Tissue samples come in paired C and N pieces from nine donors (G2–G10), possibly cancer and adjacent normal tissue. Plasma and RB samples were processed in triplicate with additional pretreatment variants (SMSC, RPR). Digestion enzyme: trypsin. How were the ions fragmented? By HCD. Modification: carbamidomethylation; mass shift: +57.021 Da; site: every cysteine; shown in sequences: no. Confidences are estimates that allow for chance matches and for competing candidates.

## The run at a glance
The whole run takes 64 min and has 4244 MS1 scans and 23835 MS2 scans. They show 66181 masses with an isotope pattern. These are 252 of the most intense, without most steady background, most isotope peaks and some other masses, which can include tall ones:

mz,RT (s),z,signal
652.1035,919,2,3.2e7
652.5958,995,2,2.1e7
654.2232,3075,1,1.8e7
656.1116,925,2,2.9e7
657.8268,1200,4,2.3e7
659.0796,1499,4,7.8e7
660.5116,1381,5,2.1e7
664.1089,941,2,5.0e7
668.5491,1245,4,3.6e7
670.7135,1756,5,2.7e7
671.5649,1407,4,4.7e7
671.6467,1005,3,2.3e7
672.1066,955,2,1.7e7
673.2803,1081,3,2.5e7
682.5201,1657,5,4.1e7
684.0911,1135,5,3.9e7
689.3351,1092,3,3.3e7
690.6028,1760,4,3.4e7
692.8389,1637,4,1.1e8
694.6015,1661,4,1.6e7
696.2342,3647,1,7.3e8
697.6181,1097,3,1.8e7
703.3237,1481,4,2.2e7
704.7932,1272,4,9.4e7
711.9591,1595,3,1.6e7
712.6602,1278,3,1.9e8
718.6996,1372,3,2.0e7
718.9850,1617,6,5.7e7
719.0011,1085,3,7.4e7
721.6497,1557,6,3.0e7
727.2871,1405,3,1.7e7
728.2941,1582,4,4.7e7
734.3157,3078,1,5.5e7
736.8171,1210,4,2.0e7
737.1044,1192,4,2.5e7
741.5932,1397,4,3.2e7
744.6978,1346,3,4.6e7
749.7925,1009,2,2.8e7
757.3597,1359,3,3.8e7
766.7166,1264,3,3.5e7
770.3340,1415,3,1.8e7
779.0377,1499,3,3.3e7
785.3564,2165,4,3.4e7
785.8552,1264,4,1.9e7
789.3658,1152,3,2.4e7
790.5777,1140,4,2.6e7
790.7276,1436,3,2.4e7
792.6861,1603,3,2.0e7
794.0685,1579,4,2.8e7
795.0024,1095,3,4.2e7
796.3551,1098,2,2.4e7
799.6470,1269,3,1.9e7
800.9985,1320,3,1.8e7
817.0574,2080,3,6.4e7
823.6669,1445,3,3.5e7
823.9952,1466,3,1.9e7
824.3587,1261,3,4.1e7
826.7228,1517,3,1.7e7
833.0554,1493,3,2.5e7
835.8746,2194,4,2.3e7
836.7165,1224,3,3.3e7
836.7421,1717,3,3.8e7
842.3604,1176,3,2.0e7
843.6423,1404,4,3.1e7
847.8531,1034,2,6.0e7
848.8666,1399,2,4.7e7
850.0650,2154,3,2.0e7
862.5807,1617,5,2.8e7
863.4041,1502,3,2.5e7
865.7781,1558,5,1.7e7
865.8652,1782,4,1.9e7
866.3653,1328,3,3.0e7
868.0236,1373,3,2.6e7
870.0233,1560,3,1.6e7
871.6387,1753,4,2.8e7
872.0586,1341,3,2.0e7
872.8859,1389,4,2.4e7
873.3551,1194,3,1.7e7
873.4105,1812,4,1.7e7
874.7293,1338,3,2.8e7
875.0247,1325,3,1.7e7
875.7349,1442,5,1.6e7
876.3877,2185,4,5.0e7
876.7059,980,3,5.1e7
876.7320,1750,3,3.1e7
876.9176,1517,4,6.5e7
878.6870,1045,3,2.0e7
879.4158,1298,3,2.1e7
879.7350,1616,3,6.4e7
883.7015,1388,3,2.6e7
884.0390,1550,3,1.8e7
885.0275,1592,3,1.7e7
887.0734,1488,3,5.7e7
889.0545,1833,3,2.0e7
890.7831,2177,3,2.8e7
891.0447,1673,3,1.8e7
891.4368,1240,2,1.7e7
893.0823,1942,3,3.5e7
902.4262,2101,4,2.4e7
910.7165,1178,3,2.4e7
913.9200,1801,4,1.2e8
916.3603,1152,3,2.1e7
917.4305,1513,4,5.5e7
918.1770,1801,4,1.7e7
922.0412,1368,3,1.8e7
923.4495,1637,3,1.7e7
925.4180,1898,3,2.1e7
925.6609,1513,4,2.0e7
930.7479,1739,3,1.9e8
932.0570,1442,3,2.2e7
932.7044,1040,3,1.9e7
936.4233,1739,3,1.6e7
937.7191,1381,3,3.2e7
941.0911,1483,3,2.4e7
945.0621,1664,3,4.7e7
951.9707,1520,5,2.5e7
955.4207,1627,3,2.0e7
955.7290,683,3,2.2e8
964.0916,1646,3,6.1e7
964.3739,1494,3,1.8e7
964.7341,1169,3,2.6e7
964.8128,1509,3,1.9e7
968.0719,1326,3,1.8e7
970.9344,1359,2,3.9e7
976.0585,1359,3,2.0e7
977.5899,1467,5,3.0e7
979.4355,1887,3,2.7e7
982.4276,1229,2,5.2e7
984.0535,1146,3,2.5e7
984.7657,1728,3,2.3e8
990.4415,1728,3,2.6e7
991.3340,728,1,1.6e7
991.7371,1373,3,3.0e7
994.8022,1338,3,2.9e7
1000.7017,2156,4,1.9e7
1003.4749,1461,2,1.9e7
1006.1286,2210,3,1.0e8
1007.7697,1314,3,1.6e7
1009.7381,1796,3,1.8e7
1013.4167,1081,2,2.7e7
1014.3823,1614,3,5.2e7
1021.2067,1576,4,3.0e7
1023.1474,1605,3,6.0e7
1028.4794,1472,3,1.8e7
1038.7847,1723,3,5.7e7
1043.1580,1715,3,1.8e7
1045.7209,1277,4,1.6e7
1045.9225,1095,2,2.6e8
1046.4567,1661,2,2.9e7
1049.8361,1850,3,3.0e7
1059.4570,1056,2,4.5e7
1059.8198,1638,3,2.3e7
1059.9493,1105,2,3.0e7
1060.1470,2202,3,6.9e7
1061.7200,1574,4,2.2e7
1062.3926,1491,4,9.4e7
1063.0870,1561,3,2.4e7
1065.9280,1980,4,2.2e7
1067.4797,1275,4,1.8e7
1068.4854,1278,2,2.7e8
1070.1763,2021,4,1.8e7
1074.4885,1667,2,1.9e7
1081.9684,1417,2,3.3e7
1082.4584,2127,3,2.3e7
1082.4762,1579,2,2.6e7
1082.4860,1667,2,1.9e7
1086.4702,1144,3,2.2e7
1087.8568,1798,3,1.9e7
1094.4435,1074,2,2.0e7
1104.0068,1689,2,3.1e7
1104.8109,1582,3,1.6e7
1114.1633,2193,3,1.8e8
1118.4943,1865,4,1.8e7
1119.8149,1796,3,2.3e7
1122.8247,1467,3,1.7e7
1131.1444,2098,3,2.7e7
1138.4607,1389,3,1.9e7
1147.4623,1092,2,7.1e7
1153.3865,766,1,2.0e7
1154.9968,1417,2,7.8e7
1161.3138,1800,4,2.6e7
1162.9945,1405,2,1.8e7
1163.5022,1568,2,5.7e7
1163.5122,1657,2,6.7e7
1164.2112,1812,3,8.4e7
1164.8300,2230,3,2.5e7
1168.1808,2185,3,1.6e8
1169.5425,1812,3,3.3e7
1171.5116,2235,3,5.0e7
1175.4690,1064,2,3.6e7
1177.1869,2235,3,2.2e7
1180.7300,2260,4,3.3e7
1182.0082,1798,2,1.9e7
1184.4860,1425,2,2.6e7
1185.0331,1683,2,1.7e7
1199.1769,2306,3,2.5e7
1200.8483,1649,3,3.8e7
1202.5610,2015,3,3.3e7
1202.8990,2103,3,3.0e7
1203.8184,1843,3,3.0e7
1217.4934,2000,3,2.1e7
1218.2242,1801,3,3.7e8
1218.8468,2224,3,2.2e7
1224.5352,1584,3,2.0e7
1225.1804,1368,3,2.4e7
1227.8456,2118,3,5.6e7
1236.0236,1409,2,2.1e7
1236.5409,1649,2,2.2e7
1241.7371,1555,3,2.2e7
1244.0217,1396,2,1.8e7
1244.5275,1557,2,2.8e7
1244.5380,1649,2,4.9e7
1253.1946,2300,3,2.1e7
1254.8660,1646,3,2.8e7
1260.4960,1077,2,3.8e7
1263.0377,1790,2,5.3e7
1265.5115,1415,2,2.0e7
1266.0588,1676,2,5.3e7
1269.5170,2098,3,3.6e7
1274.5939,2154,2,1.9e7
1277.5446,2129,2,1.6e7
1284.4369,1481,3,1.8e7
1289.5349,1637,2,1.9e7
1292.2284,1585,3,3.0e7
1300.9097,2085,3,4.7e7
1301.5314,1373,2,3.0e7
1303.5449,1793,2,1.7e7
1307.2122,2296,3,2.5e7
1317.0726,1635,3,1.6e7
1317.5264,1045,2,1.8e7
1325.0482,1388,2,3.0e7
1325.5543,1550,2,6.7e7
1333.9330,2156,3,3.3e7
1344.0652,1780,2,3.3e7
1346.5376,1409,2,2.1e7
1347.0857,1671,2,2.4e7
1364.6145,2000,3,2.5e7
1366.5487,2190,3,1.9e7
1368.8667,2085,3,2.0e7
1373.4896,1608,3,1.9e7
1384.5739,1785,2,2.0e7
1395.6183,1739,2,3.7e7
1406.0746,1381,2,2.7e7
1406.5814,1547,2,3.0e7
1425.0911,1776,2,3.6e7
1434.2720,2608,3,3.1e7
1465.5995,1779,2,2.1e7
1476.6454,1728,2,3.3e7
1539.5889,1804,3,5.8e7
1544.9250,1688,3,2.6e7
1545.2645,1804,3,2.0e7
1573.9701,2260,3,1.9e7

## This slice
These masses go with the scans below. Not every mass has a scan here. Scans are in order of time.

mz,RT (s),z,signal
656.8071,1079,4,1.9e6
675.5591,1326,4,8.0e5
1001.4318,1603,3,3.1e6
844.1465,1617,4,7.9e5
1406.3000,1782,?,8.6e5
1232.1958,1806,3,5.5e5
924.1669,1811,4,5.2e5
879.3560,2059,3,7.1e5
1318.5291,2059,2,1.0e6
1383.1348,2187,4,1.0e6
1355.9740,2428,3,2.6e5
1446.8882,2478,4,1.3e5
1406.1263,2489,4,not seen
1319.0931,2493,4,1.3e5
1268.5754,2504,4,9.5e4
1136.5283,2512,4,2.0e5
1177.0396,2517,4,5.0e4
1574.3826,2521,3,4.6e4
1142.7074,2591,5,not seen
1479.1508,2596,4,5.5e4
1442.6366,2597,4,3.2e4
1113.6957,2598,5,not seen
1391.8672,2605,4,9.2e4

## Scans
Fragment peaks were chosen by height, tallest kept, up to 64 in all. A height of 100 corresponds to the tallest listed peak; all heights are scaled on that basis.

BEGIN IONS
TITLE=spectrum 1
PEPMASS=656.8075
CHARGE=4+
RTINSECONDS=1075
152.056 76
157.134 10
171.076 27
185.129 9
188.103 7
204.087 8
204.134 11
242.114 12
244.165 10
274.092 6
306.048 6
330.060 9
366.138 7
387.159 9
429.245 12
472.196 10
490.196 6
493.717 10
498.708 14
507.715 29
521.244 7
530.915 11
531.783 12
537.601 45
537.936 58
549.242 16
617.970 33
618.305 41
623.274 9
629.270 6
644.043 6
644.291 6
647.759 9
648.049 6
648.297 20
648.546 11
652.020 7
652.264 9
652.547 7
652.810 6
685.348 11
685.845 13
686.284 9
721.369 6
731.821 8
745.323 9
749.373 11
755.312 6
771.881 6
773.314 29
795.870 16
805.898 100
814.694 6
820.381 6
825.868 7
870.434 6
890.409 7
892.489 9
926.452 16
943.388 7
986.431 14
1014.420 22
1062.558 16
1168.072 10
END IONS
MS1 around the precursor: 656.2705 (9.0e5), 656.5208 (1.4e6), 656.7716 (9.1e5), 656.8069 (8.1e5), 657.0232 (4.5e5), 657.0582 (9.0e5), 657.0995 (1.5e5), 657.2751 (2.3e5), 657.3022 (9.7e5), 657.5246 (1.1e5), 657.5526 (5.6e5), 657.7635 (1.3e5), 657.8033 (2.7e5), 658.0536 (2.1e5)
Annotation:
* 171.076 = int. P(ox)G
* 204.134 = y2
* 242.114 = int. P(ox)GA
* 387.159 = b8^2+
* 429.245 = y5
* 472.196 = b10^2+
* 498.708 = b11-18^2+
* 507.715 = b11^2+
* 531.783 = y12^2+
* 537.601 = y18^3+
* 537.936 = y18^3+ iso1
* 549.242 = int. P(ox)GAP(ox)GH
* 617.970 = y21^3+
* 618.305 = y21^3+ iso1
* 629.270 = b6
* 652.547 = p-17^4+
* 685.348 = y15^2+
* 685.845 = y15^2+ iso1
* 686.284 = b7
* 745.323 = a8
* 749.373 = y17^2+
* 755.312 = b8-18
* 773.314 = b8
* 805.898 = y18^2+
* 892.489 = y10
* 926.452 = y21^2+
* 943.388 = b10
* 986.431 = a11
* 1014.420 = b11
* 1062.558 = y12
Plausible peptides:
1) GDRGENGSP(ox)GAP(ox)GAP(ox)GHP(ox)GPP(ox)GPVGPAGK (0.35)

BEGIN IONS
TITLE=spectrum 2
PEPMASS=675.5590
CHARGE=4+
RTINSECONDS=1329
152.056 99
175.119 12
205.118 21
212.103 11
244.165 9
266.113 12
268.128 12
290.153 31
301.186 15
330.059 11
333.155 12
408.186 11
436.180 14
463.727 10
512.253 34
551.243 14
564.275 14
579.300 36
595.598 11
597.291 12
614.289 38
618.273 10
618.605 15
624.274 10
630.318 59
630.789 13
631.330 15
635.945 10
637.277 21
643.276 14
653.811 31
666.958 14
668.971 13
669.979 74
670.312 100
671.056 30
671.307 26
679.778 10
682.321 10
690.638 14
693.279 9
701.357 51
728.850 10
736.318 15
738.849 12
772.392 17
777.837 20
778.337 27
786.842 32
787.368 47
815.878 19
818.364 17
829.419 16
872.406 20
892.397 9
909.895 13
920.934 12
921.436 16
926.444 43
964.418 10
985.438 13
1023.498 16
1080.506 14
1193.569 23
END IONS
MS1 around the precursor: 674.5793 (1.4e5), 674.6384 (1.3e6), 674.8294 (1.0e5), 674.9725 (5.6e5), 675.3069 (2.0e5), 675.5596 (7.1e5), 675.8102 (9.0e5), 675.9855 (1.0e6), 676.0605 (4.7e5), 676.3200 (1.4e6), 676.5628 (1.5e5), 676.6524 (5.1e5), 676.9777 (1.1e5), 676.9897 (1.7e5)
Annotation:
* 244.165 = y2
* 301.186 = y3
* 564.275 = y13^2+
* 624.274 = b17^3+
* 630.318 = y7
* 630.789 = b12-98^2+
* 643.276 = b18^3+
* 666.958 = b19^3+
* 671.056 = p-18^4+
* 671.307 = p-17^4+
* 679.778 = b12^2+
* 690.638 = b20^3+
* 701.357 = y8
* 728.850 = y16^2+
* 736.318 = b13^2+
* 772.392 = y9
* 777.837 = b14-18^2+
* 778.337 = b14-18^2+ iso1
* 786.842 = b14^2+
* 829.419 = y10
* 892.397 = b16^2+
* 964.418 = b18^2+
Plausible peptides:
1) S(ph)RSHTSEGAHLDITPNSGAAGNSAGPK (0.50)
2) SRS(ph)HTSEGAHLDITPNSGAAGNSAGPK (0.20)
3) SRSHTS(ph)EGAHLDITPNSGAAGNSAGPK (0.10)
4) SRSHT(ph)SEGAHLDITPNSGAAGNSAGPK (0.05)
These differ only in where the modification sits.

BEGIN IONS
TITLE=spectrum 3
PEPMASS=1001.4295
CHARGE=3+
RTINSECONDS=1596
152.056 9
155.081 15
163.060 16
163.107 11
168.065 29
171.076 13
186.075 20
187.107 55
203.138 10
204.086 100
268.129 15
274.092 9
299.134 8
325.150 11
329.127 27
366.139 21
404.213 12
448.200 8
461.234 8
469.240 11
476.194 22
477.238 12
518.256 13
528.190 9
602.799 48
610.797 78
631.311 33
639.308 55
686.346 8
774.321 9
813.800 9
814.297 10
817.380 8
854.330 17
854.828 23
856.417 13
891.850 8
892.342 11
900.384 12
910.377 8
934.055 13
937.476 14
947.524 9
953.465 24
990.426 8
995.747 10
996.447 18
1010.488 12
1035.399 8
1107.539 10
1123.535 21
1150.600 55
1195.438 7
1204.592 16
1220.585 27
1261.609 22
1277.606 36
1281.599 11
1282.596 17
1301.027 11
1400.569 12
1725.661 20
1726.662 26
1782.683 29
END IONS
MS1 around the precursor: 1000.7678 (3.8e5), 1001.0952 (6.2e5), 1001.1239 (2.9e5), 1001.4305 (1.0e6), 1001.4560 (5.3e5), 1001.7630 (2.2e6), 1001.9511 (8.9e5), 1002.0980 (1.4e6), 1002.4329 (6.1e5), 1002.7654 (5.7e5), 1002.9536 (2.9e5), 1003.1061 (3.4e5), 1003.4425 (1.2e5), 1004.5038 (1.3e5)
Annotation:
* 268.129 = int. GPP(ox)
* 299.134 = int. PNS
* 325.150 = int. GPP(ox)G
* 329.127 = b3
* 448.200 = a4
* 476.194 = b4
* 477.238 = y11^2+
* 610.797 = y14^2+
* 639.308 = y15^2+
* 686.346 = y8
* 774.321 = b7
* 856.417 = y10
* 953.465 = y11
* 995.747 = p-17^3+
* 1010.488 = y12
* 1035.399 = b9
* 1123.535 = y13
* 1195.438 = b10
* 1220.585 = y14
* 1277.606 = y15
* 1725.661 = b15
* 1726.662 = b15 iso1
* 1782.683 = b16
Plausible peptides:
1) CPAFPNSCTCTQDSVGPP(ox)GPP(ox)GP(ox)AGGP(ox)GAK (0.35)

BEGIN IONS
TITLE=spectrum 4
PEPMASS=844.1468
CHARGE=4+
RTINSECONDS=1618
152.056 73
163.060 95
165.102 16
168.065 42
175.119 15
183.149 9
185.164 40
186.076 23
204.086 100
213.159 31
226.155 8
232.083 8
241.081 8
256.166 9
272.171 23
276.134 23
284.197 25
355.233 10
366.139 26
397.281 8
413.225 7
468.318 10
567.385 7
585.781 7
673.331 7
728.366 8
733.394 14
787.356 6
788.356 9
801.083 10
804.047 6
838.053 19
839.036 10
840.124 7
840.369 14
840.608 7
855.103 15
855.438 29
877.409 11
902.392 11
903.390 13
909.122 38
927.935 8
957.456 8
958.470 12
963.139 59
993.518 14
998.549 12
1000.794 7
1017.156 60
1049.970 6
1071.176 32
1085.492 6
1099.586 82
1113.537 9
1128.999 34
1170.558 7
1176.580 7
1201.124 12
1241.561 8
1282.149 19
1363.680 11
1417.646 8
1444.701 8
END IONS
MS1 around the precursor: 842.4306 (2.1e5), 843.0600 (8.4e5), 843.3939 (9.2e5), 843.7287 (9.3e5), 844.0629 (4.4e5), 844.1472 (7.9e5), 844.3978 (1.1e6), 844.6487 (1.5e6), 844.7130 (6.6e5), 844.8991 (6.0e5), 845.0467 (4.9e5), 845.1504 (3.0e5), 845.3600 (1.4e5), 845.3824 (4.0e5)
Annotation:
* 168.065 = ox HexNAc-2H2O
* 175.119 = y1
* 185.164 = a2
* 186.076 = ox HexNAc-H2O
* 204.086 = ox HexNAc
* 213.159 = b2
* 256.166 = int. ALA
* 284.197 = b3
* 355.233 = int. VALA
* 366.139 = ox HexHexNAc
* 397.281 = b4
* 413.225 = y3
* 468.318 = b5
* 567.385 = b6
* 728.366 = y6
* 733.394 = Y1^3+
* 801.083 = Y2^3+
* 855.103 = Y3^3+
* 855.438 = Y3^3+ iso1
* 909.122 = Y4^3+
* 963.139 = Y5^3+
* 1099.586 = Y1^2+
* 1201.124 = Y2^2+
* 1282.149 = Y3^2+
Plausible peptides:
1) LVALAVIDEKN(HexNAc2Hex6)TSVEHTR (0.90)

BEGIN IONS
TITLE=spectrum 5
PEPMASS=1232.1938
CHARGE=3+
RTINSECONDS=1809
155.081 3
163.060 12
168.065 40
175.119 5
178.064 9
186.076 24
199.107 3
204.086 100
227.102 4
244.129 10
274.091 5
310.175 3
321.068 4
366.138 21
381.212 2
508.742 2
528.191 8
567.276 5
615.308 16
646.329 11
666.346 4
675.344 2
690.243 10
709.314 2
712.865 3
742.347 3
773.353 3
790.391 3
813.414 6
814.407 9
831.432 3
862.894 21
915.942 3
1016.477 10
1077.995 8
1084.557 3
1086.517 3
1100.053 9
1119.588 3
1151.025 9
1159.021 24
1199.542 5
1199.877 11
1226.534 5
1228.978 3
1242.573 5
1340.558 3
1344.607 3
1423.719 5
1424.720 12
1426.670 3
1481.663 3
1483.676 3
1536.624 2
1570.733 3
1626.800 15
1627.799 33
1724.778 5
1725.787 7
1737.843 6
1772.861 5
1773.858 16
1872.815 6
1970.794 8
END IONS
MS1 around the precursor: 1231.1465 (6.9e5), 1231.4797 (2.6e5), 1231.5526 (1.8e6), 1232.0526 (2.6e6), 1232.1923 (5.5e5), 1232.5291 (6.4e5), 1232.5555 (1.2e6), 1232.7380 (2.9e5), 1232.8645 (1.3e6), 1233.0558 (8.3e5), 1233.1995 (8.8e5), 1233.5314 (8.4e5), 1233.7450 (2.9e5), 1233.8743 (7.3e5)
Annotation:
* 227.102 = y2-17
* 244.129 = y2
* 508.742 = y10^2+
* 646.329 = y6
* 675.344 = b5
* 742.347 = y15^2+
* 773.353 = y8-17
* 814.407 = b7-17
* 831.432 = b7
* 862.894 = y18^2+
* 1016.477 = y10
* 1086.517 = b10-98
* 1199.542 = p-98^3+
* 1199.877 = p-98^3+ iso1
* 1242.573 = y12
* 1344.607 = b12-98
* 1426.670 = y14
* 1483.676 = y15
* 1724.778 = y18
* 1725.787 = y18 iso1
* 1872.815 = b17-98
* 1970.794 = b17
Plausible peptides:
1) FRLEEGVAS(ph)DEEAEEAQPGSGPSPEPEGSPPAHPQ (0.90)

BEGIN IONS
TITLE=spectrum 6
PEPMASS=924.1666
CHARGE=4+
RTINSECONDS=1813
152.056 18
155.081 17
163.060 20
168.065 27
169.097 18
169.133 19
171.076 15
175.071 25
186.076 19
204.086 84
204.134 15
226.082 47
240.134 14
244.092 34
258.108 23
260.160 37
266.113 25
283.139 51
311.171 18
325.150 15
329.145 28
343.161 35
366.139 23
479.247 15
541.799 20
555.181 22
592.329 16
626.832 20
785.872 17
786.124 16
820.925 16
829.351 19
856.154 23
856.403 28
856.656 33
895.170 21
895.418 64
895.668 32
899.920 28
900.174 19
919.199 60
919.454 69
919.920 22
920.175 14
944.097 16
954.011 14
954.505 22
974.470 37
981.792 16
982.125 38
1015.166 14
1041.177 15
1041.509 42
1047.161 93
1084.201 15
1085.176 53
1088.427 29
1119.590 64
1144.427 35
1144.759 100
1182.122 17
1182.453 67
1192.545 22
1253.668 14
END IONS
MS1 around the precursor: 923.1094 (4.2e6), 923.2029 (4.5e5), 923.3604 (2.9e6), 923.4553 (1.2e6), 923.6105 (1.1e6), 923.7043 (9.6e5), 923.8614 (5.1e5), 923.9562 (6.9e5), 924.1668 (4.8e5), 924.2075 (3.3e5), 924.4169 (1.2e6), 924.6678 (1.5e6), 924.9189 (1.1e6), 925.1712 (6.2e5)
Annotation:
* 175.071 = b2
* 204.134 = y2
* 244.092 = b3-98
* 258.108 = int. GEA
* 311.171 = int. VNP
* 343.161 = b4-98
* 479.247 = y5
* 555.181 = b5
* 592.329 = y6
* 919.920 = p-17^4+
* 920.175 = p-17^4+ iso1
* 944.097 = y26^3+
* 974.470 = y18^2+
* 981.792 = y27^3+
* 982.125 = y27^3+ iso1
* 1047.161 = y29^3+
* 1085.176 = y30^3+
* 1119.590 = y11
Plausible peptides:
1) SSS(ph)VNPVLEETHEGEAPGCEEQKPTSEILSTSGK (0.75)
2) S(ph)SSVNPVLEETHEGEAPGCEEQKPTSEILSTSGK (0.10)
3) SS(ph)SVNPVLEETHEGEAPGCEEQKPTSEILSTSGK (0.05)
These differ only in where the modification sits.

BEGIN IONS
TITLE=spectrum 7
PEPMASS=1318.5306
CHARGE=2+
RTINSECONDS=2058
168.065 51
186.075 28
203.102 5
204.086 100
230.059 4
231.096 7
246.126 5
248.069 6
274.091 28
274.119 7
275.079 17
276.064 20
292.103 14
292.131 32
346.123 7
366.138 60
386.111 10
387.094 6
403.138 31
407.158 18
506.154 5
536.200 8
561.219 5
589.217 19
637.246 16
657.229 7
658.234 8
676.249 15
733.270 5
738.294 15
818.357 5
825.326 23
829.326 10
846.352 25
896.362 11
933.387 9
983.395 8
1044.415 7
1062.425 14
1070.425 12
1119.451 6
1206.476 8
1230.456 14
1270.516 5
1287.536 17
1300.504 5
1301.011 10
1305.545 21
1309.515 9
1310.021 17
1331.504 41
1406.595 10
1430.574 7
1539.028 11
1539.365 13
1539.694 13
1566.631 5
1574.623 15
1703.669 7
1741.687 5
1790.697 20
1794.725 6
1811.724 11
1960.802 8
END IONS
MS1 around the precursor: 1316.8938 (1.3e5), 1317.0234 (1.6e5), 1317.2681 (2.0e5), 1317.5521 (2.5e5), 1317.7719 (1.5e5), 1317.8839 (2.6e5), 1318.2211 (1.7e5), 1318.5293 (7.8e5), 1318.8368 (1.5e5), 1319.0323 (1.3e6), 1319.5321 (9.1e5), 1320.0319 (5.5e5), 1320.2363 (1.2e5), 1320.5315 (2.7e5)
Annotation:
* 203.102 = int. TT
* 230.059 = int. CS-18
* 231.096 = int. TE
* 248.069 = int. CS
* 274.119 = y2-18
* 275.079 = b2
* 276.064 = int. DC
* 292.131 = y2
* 346.123 = int. TED
* 386.111 = b3-17
* 403.138 = b3
* 407.158 = y3
* 506.154 = int. TEDC
* 536.200 = y4
* 561.219 = a4
* 589.217 = b4
* 637.246 = y5
* 658.234 = b5-18
* 676.249 = b5
* 733.270 = b6
* 738.294 = y6
* 818.357 = a7
* 825.326 = y7
* 829.326 = b7-17
* 846.352 = b7
* 896.362 = y8
* 933.387 = b8
* 983.395 = y9
* 1044.415 = b9-18
* 1062.425 = b9
* 1070.425 = y10
* 1119.451 = b10
* 1206.476 = b11
* 1230.456 = y11
* 1287.536 = b12-18
* 1305.545 = b12
* 1309.515 = p-18^2+
* 1310.021 = p-17^2+
* 1331.504 = y12
* 1406.595 = b13
* 1430.574 = y13
* 1566.631 = b14
* 1574.623 = y15
* 1703.669 = y16
* 1790.697 = y17
* 1811.724 = b17
* 1960.802 = y19
Plausible peptides:
1) CNQWSGLSEGSVTCSSASTTEDCI (0.99)

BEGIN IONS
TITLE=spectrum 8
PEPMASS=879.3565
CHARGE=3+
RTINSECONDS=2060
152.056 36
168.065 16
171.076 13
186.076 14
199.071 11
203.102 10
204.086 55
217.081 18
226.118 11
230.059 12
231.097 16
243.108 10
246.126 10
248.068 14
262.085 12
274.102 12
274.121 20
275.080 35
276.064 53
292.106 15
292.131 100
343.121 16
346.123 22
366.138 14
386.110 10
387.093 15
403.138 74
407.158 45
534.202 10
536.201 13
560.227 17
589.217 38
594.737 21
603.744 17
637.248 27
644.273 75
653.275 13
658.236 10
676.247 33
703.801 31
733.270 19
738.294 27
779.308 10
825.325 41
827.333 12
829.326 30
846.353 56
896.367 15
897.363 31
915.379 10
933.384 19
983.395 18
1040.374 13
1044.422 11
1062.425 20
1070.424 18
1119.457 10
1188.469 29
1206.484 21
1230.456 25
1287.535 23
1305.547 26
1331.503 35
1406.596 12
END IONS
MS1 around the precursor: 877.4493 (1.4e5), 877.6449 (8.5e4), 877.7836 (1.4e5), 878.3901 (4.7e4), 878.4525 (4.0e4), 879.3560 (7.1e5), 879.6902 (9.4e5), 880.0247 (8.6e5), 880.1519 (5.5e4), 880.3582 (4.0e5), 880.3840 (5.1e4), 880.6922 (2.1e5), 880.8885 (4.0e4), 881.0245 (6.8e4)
Same neutral mass as scan 7, in a different charge state and at about the same time. Shared peaks include scan 7's y5, y6, y7, y8, y9, y10, y11 and y12.
Annotation:
* 199.071 = int. SE-18
* 203.102 = int. TT
* 217.081 = int. SE
* 230.059 = int. CS-18
* 231.097 = int. TE
* 243.108 = int. NQ
* 248.068 = int. CS
* 262.085 = int. TC
* 274.102 = int. SEG
* 274.121 = y2-18
* 275.080 = b2
* 276.064 = int. DC
* 292.131 = y2
* 346.123 = int. TED
* 386.110 = b3-17
* 403.138 = b3
* 407.158 = y3
* 536.201 = y4
* 589.217 = b4
* 637.248 = y5
* 658.236 = b5-18
* 676.247 = b5
* 733.270 = b6
* 738.294 = y6
* 825.325 = y7
* 829.326 = b7-17
* 846.353 = b7
* 896.367 = y8
* 915.379 = b8-18
* 933.384 = b8
* 983.395 = y9
* 1044.422 = b9-18
* 1062.425 = b9
* 1070.424 = y10
* 1119.457 = b10
* 1188.469 = b11-18
* 1206.484 = b11
* 1230.456 = y11
* 1287.535 = b12-18
* 1305.547 = b12
* 1331.503 = y12
* 1406.596 = b13
Plausible peptides:
1) CNQWSGLSEGSVTCSSASTTEDCI (0.99)

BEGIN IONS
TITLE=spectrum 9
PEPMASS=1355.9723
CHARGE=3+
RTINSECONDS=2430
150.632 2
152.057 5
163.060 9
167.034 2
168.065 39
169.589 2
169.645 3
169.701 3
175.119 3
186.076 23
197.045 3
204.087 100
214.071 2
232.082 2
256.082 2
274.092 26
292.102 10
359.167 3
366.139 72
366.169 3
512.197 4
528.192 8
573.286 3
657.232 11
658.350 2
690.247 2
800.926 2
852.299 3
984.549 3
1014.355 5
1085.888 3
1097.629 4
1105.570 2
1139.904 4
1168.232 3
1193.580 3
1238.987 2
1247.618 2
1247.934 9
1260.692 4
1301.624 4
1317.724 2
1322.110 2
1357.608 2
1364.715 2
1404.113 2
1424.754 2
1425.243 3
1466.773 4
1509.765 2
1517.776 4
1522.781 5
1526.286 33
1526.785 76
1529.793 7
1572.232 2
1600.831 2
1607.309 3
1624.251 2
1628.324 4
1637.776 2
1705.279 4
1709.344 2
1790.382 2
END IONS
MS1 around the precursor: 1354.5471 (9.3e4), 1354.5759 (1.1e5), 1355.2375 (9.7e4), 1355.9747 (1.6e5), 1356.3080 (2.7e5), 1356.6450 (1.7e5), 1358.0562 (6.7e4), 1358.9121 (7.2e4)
Annotation:
* 168.065 = ox HexNAc-2H2O
* 175.119 = y1
* 186.076 = ox HexNAc-H2O
* 204.087 = ox HexNAc
* 359.167 = b3
* 366.139 = ox HexHexNAc
* 528.192 = ox Hex2HexNAc
* 658.350 = b6
* 800.926 = b15^2+
* 984.549 = b9
* 1097.629 = b10
* 1193.580 = Y4^3+
* 1260.692 = b11
* 1317.724 = b12
* 1424.754 = Y0^2+
* 1526.286 = Y1^2+
* 1526.785 = Y1^2+ iso1
* 1529.793 = b14
* 1600.831 = b15
Plausible peptides:
1) RSDSVILNVLYGPDAPTISPLNTSYR carrying about 1216 Da of N-glycan of unsettled composition, taking the precursor as the M+1 isotope peak (0.90)

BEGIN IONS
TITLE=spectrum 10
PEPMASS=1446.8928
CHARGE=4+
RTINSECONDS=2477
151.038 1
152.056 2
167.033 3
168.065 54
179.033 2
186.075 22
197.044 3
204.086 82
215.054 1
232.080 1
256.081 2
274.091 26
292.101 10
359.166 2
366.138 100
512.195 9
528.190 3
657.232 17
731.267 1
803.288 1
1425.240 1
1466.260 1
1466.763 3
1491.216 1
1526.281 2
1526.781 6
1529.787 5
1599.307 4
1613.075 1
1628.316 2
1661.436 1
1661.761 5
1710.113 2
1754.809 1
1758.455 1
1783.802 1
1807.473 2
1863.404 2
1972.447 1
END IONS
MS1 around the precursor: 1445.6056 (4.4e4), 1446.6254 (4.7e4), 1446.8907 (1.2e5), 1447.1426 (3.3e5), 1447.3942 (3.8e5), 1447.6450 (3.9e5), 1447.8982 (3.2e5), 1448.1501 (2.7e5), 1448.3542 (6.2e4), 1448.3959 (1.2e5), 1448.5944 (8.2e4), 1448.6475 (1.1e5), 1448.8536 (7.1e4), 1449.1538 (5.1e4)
Annotation: nothing assigned
Plausible peptides: unassigned

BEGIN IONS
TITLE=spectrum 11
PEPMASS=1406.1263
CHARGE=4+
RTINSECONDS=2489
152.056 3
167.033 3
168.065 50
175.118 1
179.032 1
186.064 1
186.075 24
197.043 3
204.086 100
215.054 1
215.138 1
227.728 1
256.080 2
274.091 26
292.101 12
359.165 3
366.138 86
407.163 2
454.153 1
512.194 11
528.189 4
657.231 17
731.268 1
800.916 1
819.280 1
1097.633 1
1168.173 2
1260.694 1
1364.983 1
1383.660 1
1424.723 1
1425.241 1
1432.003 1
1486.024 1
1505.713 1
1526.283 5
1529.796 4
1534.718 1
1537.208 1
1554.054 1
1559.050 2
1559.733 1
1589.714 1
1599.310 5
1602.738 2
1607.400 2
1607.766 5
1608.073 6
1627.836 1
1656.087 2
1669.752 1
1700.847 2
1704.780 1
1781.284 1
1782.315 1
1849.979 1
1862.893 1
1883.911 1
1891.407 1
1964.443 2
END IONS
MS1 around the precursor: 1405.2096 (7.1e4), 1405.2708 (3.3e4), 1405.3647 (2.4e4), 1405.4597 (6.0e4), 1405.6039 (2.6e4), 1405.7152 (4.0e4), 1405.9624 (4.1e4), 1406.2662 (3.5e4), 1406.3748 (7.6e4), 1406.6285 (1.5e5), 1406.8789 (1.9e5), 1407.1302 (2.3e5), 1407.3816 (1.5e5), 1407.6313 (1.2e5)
Annotation:
* 168.065 = ox HexNAc-2H2O
* 175.118 = y1
* 186.075 = ox HexNAc-H2O
* 204.086 = ox HexNAc
* 215.138 = int. TI
* 274.091 = ox NeuAc-H2O
* 292.101 = ox NeuAc
* 359.165 = b3
* 366.138 = ox HexHexNAc
* 528.189 = ox Hex2HexNAc
* 657.231 = ox HexHexNAcNeuAc
* 800.916 = b15^2+
* 1097.633 = b10
* 1260.694 = b11
* 1424.723 = Y0^2+
* 1526.283 = Y1^2+
* 1529.796 = b14
* 1627.836 = Y2^2+
Plausible peptides:
1) RSDSVILNVLYGPDAPTISPLNTSYR, glycosylated (about 2773 Da of glycan, composition uncertain) (0.90)

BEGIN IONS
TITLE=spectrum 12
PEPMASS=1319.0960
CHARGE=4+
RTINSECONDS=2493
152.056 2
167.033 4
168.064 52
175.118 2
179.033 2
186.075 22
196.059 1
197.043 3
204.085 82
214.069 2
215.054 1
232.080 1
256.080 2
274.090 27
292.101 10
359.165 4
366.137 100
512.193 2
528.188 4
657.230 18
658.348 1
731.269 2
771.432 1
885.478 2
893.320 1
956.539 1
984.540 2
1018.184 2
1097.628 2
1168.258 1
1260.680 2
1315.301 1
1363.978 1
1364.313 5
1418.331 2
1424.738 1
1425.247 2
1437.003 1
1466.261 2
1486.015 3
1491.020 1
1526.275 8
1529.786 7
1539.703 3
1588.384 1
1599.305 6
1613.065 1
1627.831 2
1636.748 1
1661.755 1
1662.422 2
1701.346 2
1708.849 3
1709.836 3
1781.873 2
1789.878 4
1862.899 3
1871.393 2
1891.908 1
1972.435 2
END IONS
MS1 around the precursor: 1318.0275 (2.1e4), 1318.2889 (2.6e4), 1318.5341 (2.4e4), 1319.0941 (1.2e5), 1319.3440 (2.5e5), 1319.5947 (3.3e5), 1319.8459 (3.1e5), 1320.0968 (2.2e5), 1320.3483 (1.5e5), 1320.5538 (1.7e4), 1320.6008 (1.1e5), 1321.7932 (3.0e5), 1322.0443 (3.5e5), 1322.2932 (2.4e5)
Annotation:
* 168.064 = ox HexNAc-2H2O
* 175.118 = y1
* 186.075 = ox HexNAc-H2O
* 204.085 = ox HexNAc
* 274.090 = ox NeuAc-H2O
* 292.101 = ox NeuAc
* 359.165 = b3
* 366.137 = ox HexHexNAc
* 512.193 = ox HexHexNAcFuc
* 528.188 = ox Hex2HexNAc
* 657.230 = ox HexHexNAcNeuAc
* 658.348 = b6
* 771.432 = b7
* 885.478 = b8
* 984.540 = b9
* 1097.628 = b10
* 1260.680 = b11
* 1424.738 = Y0^2+
* 1425.247 = Y0^2+ iso1
* 1526.275 = Y1^2+
* 1529.786 = b14
* 1599.305 = Y1+Fuc^2+
* 1708.849 = Y3^2+
* 1789.878 = Y4^2+
Plausible peptides:
1) RSDSVILNVLYGPDAPTISPLN(HexNAc5Hex6Fuc1NeuAc1)TSYR (0.90)

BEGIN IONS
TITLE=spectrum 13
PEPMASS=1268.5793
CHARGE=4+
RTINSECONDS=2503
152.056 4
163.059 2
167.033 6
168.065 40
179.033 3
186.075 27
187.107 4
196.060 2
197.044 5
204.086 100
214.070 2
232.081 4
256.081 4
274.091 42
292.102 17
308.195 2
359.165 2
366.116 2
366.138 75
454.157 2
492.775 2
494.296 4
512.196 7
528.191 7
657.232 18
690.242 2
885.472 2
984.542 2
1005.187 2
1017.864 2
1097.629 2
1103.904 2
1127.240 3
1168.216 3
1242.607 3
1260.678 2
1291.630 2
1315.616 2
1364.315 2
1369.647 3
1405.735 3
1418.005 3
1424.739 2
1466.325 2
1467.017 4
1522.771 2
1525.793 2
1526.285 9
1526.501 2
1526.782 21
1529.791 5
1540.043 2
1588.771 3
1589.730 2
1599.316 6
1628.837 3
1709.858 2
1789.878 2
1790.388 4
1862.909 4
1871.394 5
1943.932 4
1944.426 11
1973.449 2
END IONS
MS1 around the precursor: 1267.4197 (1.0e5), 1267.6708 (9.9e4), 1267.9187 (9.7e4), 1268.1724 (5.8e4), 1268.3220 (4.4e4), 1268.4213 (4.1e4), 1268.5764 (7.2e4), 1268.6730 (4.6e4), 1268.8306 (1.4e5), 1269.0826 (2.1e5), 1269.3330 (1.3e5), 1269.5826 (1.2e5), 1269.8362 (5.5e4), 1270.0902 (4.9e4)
Annotation:
* 168.065 = ox HexNAc-2H2O
* 186.075 = ox HexNAc-H2O
* 187.107 = int. SV
* 204.086 = ox HexNAc
* 274.091 = ox NeuAc-H2O
* 292.102 = ox NeuAc
* 359.165 = b3
* 366.138 = ox HexHexNAc
* 492.775 = b9^2+
* 512.196 = ox HexHexNAcFuc
* 528.191 = ox Hex2HexNAc
* 657.232 = ox HexHexNAcNeuAc
* 885.472 = b8
* 984.542 = b9
* 1017.864 = Y1^3+
* 1097.629 = b10
* 1260.678 = b11
* 1424.739 = Y0^2+
* 1526.285 = Y1^2+
* 1526.782 = Y1^2+ iso1
* 1529.791 = b14
* 1588.771 = y15
* 1599.316 = Y1+Fuc^2+
* 1789.878 = Y4^2+
* 1790.388 = Y4^2+ iso1
Plausible peptides:
1) RSDSVILNVLYGPDAPTISPLN(HexNAc4Hex6Fuc1NeuAc1)TSYR isolated at M+1 (0.90)

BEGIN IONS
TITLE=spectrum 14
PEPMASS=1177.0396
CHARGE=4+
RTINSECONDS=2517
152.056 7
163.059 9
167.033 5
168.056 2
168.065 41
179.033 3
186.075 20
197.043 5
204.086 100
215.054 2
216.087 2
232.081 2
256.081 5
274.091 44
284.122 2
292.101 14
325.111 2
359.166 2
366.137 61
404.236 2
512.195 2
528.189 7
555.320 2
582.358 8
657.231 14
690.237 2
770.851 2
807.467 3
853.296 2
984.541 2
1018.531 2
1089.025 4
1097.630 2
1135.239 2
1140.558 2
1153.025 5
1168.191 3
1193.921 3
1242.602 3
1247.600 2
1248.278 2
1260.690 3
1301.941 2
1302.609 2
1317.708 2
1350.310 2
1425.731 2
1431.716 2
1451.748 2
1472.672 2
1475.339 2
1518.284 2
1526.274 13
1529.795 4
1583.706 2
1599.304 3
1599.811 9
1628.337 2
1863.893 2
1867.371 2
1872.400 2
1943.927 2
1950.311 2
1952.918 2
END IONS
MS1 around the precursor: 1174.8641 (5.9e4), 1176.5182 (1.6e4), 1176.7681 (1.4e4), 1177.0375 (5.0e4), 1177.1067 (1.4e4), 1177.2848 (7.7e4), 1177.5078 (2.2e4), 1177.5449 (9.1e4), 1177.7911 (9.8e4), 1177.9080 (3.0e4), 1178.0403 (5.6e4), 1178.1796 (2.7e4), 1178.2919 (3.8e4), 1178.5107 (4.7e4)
Annotation:
* 168.065 = ox HexNAc-2H2O
* 186.075 = ox HexNAc-H2O
* 204.086 = ox HexNAc
* 274.091 = ox NeuAc-H2O
* 284.122 = int. PDA
* 292.101 = ox NeuAc
* 359.166 = b3
* 366.137 = ox HexHexNAc
* 512.195 = ox HexHexNAcFuc
* 528.189 = ox Hex2HexNAc
* 657.231 = ox HexHexNAcNeuAc
* 984.541 = b9
* 1097.630 = b10
* 1247.600 = Y5^3+
* 1260.690 = b11
* 1317.708 = b12
* 1526.274 = Y1^2+
* 1529.795 = b14
* 1599.304 = Y1+Fuc^2+
* 1599.811 = Y1+Fuc^2+ iso1
Plausible peptides:
1) RSDSVILNVLYGPDAPTISPLN(HexNAc3Hex5Fuc1NeuAc1)TSYR (0.90)

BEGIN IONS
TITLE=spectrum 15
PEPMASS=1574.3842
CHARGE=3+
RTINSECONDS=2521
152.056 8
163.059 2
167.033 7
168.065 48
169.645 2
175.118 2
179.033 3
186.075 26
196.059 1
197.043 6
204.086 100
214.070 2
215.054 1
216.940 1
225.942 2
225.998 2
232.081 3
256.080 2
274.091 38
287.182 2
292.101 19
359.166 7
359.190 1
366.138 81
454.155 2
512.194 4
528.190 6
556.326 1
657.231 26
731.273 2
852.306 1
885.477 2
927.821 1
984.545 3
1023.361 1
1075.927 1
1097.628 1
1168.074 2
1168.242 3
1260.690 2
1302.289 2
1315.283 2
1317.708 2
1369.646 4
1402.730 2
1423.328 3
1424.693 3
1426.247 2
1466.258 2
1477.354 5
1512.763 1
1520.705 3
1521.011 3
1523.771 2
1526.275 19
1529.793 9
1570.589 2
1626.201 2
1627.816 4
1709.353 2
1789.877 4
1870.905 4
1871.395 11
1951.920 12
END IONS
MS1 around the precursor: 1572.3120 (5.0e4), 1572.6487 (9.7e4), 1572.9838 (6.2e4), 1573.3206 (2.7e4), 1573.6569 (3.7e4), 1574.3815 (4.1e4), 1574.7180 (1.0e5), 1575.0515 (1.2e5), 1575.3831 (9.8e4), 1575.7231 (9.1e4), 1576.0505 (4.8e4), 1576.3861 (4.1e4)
Annotation:
* 168.065 = ox HexNAc-2H2O
* 175.118 = y1
* 186.075 = ox HexNAc-H2O
* 204.086 = ox HexNAc
* 274.091 = ox NeuAc-H2O
* 292.101 = ox NeuAc
* 359.166 = b3
* 366.138 = ox HexHexNAc
* 528.190 = ox Hex2HexNAc
* 657.231 = ox HexHexNAcNeuAc
* 885.477 = b8
* 984.545 = b9
* 1097.628 = b10
* 1260.690 = b11
* 1317.708 = b12
* 1512.763 = b14-17
* 1526.275 = Y1^2+
* 1529.793 = b14
* 1627.816 = Y2^2+
* 1789.877 = Y4^2+
* 1870.905 = Y5^2+
* 1871.395 = Y5^2+ iso1
Plausible peptides:
1) RSDSVILNVLYGPDAPTISPLNTSYR with an N-glycan of about 1873 Da, composition not settled (0.90)

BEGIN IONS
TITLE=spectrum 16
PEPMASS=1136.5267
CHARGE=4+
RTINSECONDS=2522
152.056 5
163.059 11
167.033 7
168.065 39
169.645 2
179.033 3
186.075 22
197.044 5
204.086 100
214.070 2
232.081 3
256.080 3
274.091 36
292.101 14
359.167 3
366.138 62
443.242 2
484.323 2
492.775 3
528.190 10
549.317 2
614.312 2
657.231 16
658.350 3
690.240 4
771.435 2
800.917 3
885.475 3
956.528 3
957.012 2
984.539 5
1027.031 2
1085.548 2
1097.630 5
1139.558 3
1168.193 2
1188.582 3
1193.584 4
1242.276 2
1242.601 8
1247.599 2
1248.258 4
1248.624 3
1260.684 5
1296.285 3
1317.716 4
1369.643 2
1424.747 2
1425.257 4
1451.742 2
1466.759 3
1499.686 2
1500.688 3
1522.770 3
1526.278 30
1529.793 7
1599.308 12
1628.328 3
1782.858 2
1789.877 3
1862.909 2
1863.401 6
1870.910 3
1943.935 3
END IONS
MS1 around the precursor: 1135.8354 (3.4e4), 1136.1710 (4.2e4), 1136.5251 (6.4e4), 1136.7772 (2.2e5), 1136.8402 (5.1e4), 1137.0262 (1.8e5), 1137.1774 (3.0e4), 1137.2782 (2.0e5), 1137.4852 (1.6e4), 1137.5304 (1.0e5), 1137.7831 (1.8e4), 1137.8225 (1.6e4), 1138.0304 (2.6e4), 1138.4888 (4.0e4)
Annotation:
* 168.065 = ox HexNAc-2H2O
* 186.075 = ox HexNAc-H2O
* 204.086 = ox HexNAc
* 274.091 = ox NeuAc-H2O
* 292.101 = ox NeuAc
* 359.167 = b3
* 366.138 = ox HexHexNAc
* 443.242 = b8^2+
* 492.775 = b9^2+
* 528.190 = ox Hex2HexNAc
* 549.317 = b10^2+
* 657.231 = ox HexHexNAcNeuAc
* 658.350 = b6
* 771.435 = b7
* 800.917 = b15^2+
* 885.475 = b8
* 984.539 = b9
* 1085.548 = Y2^3+
* 1097.630 = b10
* 1139.558 = Y3^3+
* 1193.584 = Y4^3+
* 1247.599 = Y5^3+
* 1260.684 = b11
* 1317.716 = b12
* 1424.747 = Y0^2+
* 1425.257 = Y0^2+ iso1
* 1526.278 = Y1^2+
* 1529.793 = b14
* 1599.308 = Y1+Fuc^2+
* 1789.877 = Y4^2+
* 1870.910 = Y5^2+
Plausible peptides:
1) RSDSVILNVLYGPDAPTISPLN(HexNAc3Hex4Fuc1NeuAc1)TSYR (0.90)

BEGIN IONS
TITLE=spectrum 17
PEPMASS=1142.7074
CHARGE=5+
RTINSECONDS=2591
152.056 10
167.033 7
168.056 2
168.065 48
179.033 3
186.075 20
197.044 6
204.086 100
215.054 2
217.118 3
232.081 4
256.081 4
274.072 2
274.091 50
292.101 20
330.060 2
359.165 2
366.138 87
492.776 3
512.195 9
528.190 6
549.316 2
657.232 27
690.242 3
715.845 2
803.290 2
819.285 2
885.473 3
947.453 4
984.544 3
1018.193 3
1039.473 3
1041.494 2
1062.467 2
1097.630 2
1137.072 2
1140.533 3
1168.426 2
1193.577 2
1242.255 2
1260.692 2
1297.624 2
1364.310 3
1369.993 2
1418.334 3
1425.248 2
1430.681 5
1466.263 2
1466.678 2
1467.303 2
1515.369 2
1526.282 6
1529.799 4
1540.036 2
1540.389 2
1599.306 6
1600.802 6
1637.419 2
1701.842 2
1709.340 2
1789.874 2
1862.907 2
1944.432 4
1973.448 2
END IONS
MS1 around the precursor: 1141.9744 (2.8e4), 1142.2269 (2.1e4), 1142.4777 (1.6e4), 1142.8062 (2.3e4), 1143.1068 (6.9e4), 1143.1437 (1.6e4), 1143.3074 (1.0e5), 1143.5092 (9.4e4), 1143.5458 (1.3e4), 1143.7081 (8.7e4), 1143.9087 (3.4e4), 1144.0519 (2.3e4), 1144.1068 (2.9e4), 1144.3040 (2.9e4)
Annotation:
* 168.065 = ox HexNAc-2H2O
* 186.075 = ox HexNAc-H2O
* 204.086 = ox HexNAc
* 274.091 = ox NeuAc-H2O
* 292.101 = ox NeuAc
* 359.165 = b3
* 366.138 = ox HexHexNAc
* 492.776 = b9^2+
* 528.190 = ox Hex2HexNAc
* 549.316 = b10^2+
* 657.232 = ox HexHexNAcNeuAc
* 885.473 = b8
* 984.544 = b9
* 1097.630 = b10
* 1193.577 = Y4^3+
* 1260.692 = b11
* 1526.282 = Y1^2+
* 1529.799 = b14
* 1789.874 = Y4^2+
Plausible peptides:
1) RSDSVILNVLYGPDAPTISPLNTSYR with an N-glycan of about 2861 Da, composition not settled (0.90)

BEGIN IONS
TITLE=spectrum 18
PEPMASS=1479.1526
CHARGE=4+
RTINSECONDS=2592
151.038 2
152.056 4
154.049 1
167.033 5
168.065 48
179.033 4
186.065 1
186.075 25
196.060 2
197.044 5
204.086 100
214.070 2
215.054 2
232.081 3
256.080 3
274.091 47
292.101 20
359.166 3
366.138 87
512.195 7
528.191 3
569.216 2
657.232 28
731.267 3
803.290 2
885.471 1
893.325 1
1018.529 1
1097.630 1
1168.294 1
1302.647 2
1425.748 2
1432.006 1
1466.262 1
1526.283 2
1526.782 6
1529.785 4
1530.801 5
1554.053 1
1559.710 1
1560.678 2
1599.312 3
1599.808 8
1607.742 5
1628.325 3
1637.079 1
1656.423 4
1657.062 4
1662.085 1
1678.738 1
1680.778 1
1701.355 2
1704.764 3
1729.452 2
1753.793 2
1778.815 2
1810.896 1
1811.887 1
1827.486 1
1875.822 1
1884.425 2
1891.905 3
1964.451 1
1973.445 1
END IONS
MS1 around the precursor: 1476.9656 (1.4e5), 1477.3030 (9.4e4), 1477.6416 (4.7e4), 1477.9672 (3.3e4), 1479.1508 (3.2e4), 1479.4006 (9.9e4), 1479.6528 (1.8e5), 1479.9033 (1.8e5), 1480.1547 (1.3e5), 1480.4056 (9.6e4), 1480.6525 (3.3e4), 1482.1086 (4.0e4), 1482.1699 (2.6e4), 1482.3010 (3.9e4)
Annotation: nothing assigned
Plausible peptides: no peptide assigned

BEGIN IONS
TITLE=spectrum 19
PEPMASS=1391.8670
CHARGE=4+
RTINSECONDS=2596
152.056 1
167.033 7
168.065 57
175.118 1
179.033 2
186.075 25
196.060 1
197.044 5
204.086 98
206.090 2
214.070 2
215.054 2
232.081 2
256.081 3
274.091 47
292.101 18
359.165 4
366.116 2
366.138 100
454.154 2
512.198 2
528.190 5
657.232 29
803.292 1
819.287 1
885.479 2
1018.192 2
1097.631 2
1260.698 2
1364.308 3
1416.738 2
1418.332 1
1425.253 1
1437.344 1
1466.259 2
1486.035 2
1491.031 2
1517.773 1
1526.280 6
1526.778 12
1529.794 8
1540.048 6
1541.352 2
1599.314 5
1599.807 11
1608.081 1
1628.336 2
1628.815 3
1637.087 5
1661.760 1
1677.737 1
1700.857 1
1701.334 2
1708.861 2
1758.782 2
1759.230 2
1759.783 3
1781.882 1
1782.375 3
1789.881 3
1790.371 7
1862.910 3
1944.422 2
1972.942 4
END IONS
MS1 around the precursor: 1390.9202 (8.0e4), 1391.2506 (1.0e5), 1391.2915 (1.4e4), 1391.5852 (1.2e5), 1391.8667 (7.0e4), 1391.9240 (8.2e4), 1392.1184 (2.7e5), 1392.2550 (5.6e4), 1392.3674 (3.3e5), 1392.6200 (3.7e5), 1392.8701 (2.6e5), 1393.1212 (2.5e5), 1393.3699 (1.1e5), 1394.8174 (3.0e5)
Annotation:
* 168.065 = ox HexNAc-2H2O
* 175.118 = y1
* 186.075 = ox HexNAc-H2O
* 204.086 = ox HexNAc
* 274.091 = ox NeuAc-H2O
* 292.101 = ox NeuAc
* 359.165 = b3
* 366.138 = ox HexHexNAc
* 512.198 = ox HexHexNAcFuc
* 528.190 = ox Hex2HexNAc
* 657.232 = ox HexHexNAcNeuAc
* 885.479 = b8
* 1097.631 = b10
* 1260.698 = b11
* 1526.280 = Y1^2+
* 1526.778 = Y1^2+ iso1
* 1529.794 = b14
* 1599.314 = Y1+Fuc^2+
* 1599.807 = Y1+Fuc^2+ iso1
* 1700.857 = Y2+Fuc^2+
* 1708.861 = Y3^2+
* 1789.881 = Y4^2+
* 1790.371 = Y4^2+ iso1
Plausible peptides:
1) RSDSVILNVLYGPDAPTISPLN(HexNAc5Hex6Fuc1NeuAc2)TSYR (0.90)

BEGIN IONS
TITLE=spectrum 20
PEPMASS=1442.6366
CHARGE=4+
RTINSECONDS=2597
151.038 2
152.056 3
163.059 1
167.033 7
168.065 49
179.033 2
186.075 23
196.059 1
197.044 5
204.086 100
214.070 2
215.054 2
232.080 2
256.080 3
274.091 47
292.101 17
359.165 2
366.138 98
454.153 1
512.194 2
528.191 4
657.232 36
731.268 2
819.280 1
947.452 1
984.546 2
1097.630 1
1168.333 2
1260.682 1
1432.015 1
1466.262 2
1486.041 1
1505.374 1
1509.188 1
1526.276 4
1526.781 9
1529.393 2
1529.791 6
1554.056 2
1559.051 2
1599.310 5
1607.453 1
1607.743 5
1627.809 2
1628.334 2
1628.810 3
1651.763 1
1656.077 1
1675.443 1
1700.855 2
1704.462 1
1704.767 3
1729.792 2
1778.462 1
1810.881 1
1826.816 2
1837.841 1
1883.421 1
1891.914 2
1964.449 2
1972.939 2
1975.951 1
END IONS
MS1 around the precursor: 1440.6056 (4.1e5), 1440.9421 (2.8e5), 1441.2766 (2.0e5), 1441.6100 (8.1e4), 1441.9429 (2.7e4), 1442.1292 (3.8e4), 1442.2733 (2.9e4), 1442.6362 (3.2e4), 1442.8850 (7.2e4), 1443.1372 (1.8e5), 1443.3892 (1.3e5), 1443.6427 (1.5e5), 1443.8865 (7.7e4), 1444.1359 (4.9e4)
Annotation:
* 168.065 = ox HexNAc-2H2O
* 186.075 = ox HexNAc-H2O
* 204.086 = ox HexNAc
* 274.091 = ox NeuAc-H2O
* 292.101 = ox NeuAc
* 359.165 = b3
* 366.138 = ox HexHexNAc
* 512.194 = ox HexHexNAcFuc
* 528.191 = ox Hex2HexNAc
* 657.232 = ox HexHexNAcNeuAc
* 984.546 = b9
* 1097.630 = b10
* 1260.682 = b11
* 1526.276 = Y1^2+
* 1526.781 = Y1^2+ iso1
* 1529.791 = b14
* 1599.310 = Y1+Fuc^2+
* 1627.809 = Y2^2+
* 1700.855 = Y2+Fuc^2+
Plausible peptides:
1) RSDSVILNVLYGPDAPTISPLN(HexNAc6Hex6Fuc1NeuAc2)TSYR (0.90)

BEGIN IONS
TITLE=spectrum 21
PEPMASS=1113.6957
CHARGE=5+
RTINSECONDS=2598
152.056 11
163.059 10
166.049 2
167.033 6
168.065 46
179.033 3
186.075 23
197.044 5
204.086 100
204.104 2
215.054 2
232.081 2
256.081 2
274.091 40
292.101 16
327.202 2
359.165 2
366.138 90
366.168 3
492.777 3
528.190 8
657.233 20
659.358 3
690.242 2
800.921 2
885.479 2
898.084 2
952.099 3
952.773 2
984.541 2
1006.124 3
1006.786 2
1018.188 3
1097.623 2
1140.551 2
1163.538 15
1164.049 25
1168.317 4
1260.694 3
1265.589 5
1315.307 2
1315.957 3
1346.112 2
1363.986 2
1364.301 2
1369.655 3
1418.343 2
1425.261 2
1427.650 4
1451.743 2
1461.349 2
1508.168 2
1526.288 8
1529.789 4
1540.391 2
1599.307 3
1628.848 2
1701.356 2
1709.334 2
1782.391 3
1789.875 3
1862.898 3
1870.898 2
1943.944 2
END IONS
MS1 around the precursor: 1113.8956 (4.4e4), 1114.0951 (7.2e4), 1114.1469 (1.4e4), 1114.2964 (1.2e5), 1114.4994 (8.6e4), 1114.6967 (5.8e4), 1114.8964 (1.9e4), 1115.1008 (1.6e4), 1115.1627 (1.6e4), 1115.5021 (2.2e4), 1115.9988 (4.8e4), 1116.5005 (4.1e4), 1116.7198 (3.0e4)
Annotation:
* 168.065 = ox HexNAc-2H2O
* 186.075 = ox HexNAc-H2O
* 204.086 = ox HexNAc
* 204.104 = y3-18^2+
* 274.091 = ox NeuAc-H2O
* 292.101 = ox NeuAc
* 327.202 = int. LNV
* 359.165 = b3
* 366.138 = ox HexHexNAc
* 492.777 = b9^2+
* 528.190 = ox Hex2HexNAc
* 657.233 = ox HexHexNAcNeuAc
* 659.358 = b12^2+
* 800.921 = b15^2+
* 885.479 = b8
* 984.541 = b9
* 1097.623 = b10
* 1260.694 = b11
* 1526.288 = Y1^2+
* 1529.789 = b14
* 1599.307 = Y1+Fuc^2+
* 1789.875 = Y4^2+
* 1870.898 = Y5^2+
Plausible peptides:
1) RSDSVILNVLYGPDAPTISPLN(HexNAc5Hex6Fuc1NeuAc2)TSYR (0.90)

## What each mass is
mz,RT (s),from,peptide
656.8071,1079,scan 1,GDRGENGSP(ox)GAP(ox)GAP(ox)GHP(ox)GPP(ox)GPVGPAGK (only a guess)
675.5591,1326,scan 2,S(ph)RSHTSEGAHLDITPNSGAAGNSAGPK (site uncertain)
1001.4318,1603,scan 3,CPAFPNSCTCTQDSVGPP(ox)GPP(ox)GP(ox)AGGP(ox)GAK (only a guess)
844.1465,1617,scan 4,LVALAVIDEKN(HexNAc2Hex6)TSVEHTR
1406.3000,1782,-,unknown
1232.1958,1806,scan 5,FRLEEGVAS(ph)DEEAEEAQPGSGPSPEPEGSPPAHPQ
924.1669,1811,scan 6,SSS(ph)VNPVLEETHEGEAPGCEEQKPTSEILSTSGK (site uncertain)
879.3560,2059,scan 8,CNQWSGLSEGSVTCSSASTTEDCI
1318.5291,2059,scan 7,CNQWSGLSEGSVTCSSASTTEDCI
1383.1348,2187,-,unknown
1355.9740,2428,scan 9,"RSDSVILNVLYGPDAPTISPLNTSYR, glycosylated (about 1216 Da of glycan, composition uncertain), taking the precursor as the M+1 isotope peak"
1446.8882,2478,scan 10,unknown
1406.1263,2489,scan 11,"RSDSVILNVLYGPDAPTISPLNTSYR, glycosylated (about 2773 Da of glycan, composition uncertain)"
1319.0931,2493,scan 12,RSDSVILNVLYGPDAPTISPLN(HexNAc5Hex6Fuc1NeuAc1)TSYR
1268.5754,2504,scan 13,RSDSVILNVLYGPDAPTISPLN(HexNAc4Hex6Fuc1NeuAc1)TSYR isolated at M+1
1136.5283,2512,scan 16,RSDSVILNVLYGPDAPTISPLN(HexNAc3Hex4Fuc1NeuAc1)TSYR
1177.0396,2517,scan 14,RSDSVILNVLYGPDAPTISPLN(HexNAc3Hex5Fuc1NeuAc1)TSYR
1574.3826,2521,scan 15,RSDSVILNVLYGPDAPTISPLNTSYR plus an N-glycan near 1873 Da; its composition is open
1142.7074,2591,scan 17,"RSDSVILNVLYGPDAPTISPLNTSYR with an N-glycan of about 2861 Da, composition not settled"
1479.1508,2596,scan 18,unknown
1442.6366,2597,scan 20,RSDSVILNVLYGPDAPTISPLN(HexNAc6Hex6Fuc1NeuAc2)TSYR
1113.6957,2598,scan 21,RSDSVILNVLYGPDAPTISPLN(HexNAc5Hex6Fuc1NeuAc2)TSYR
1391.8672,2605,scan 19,RSDSVILNVLYGPDAPTISPLN(HexNAc5Hex6Fuc1NeuAc2)TSYR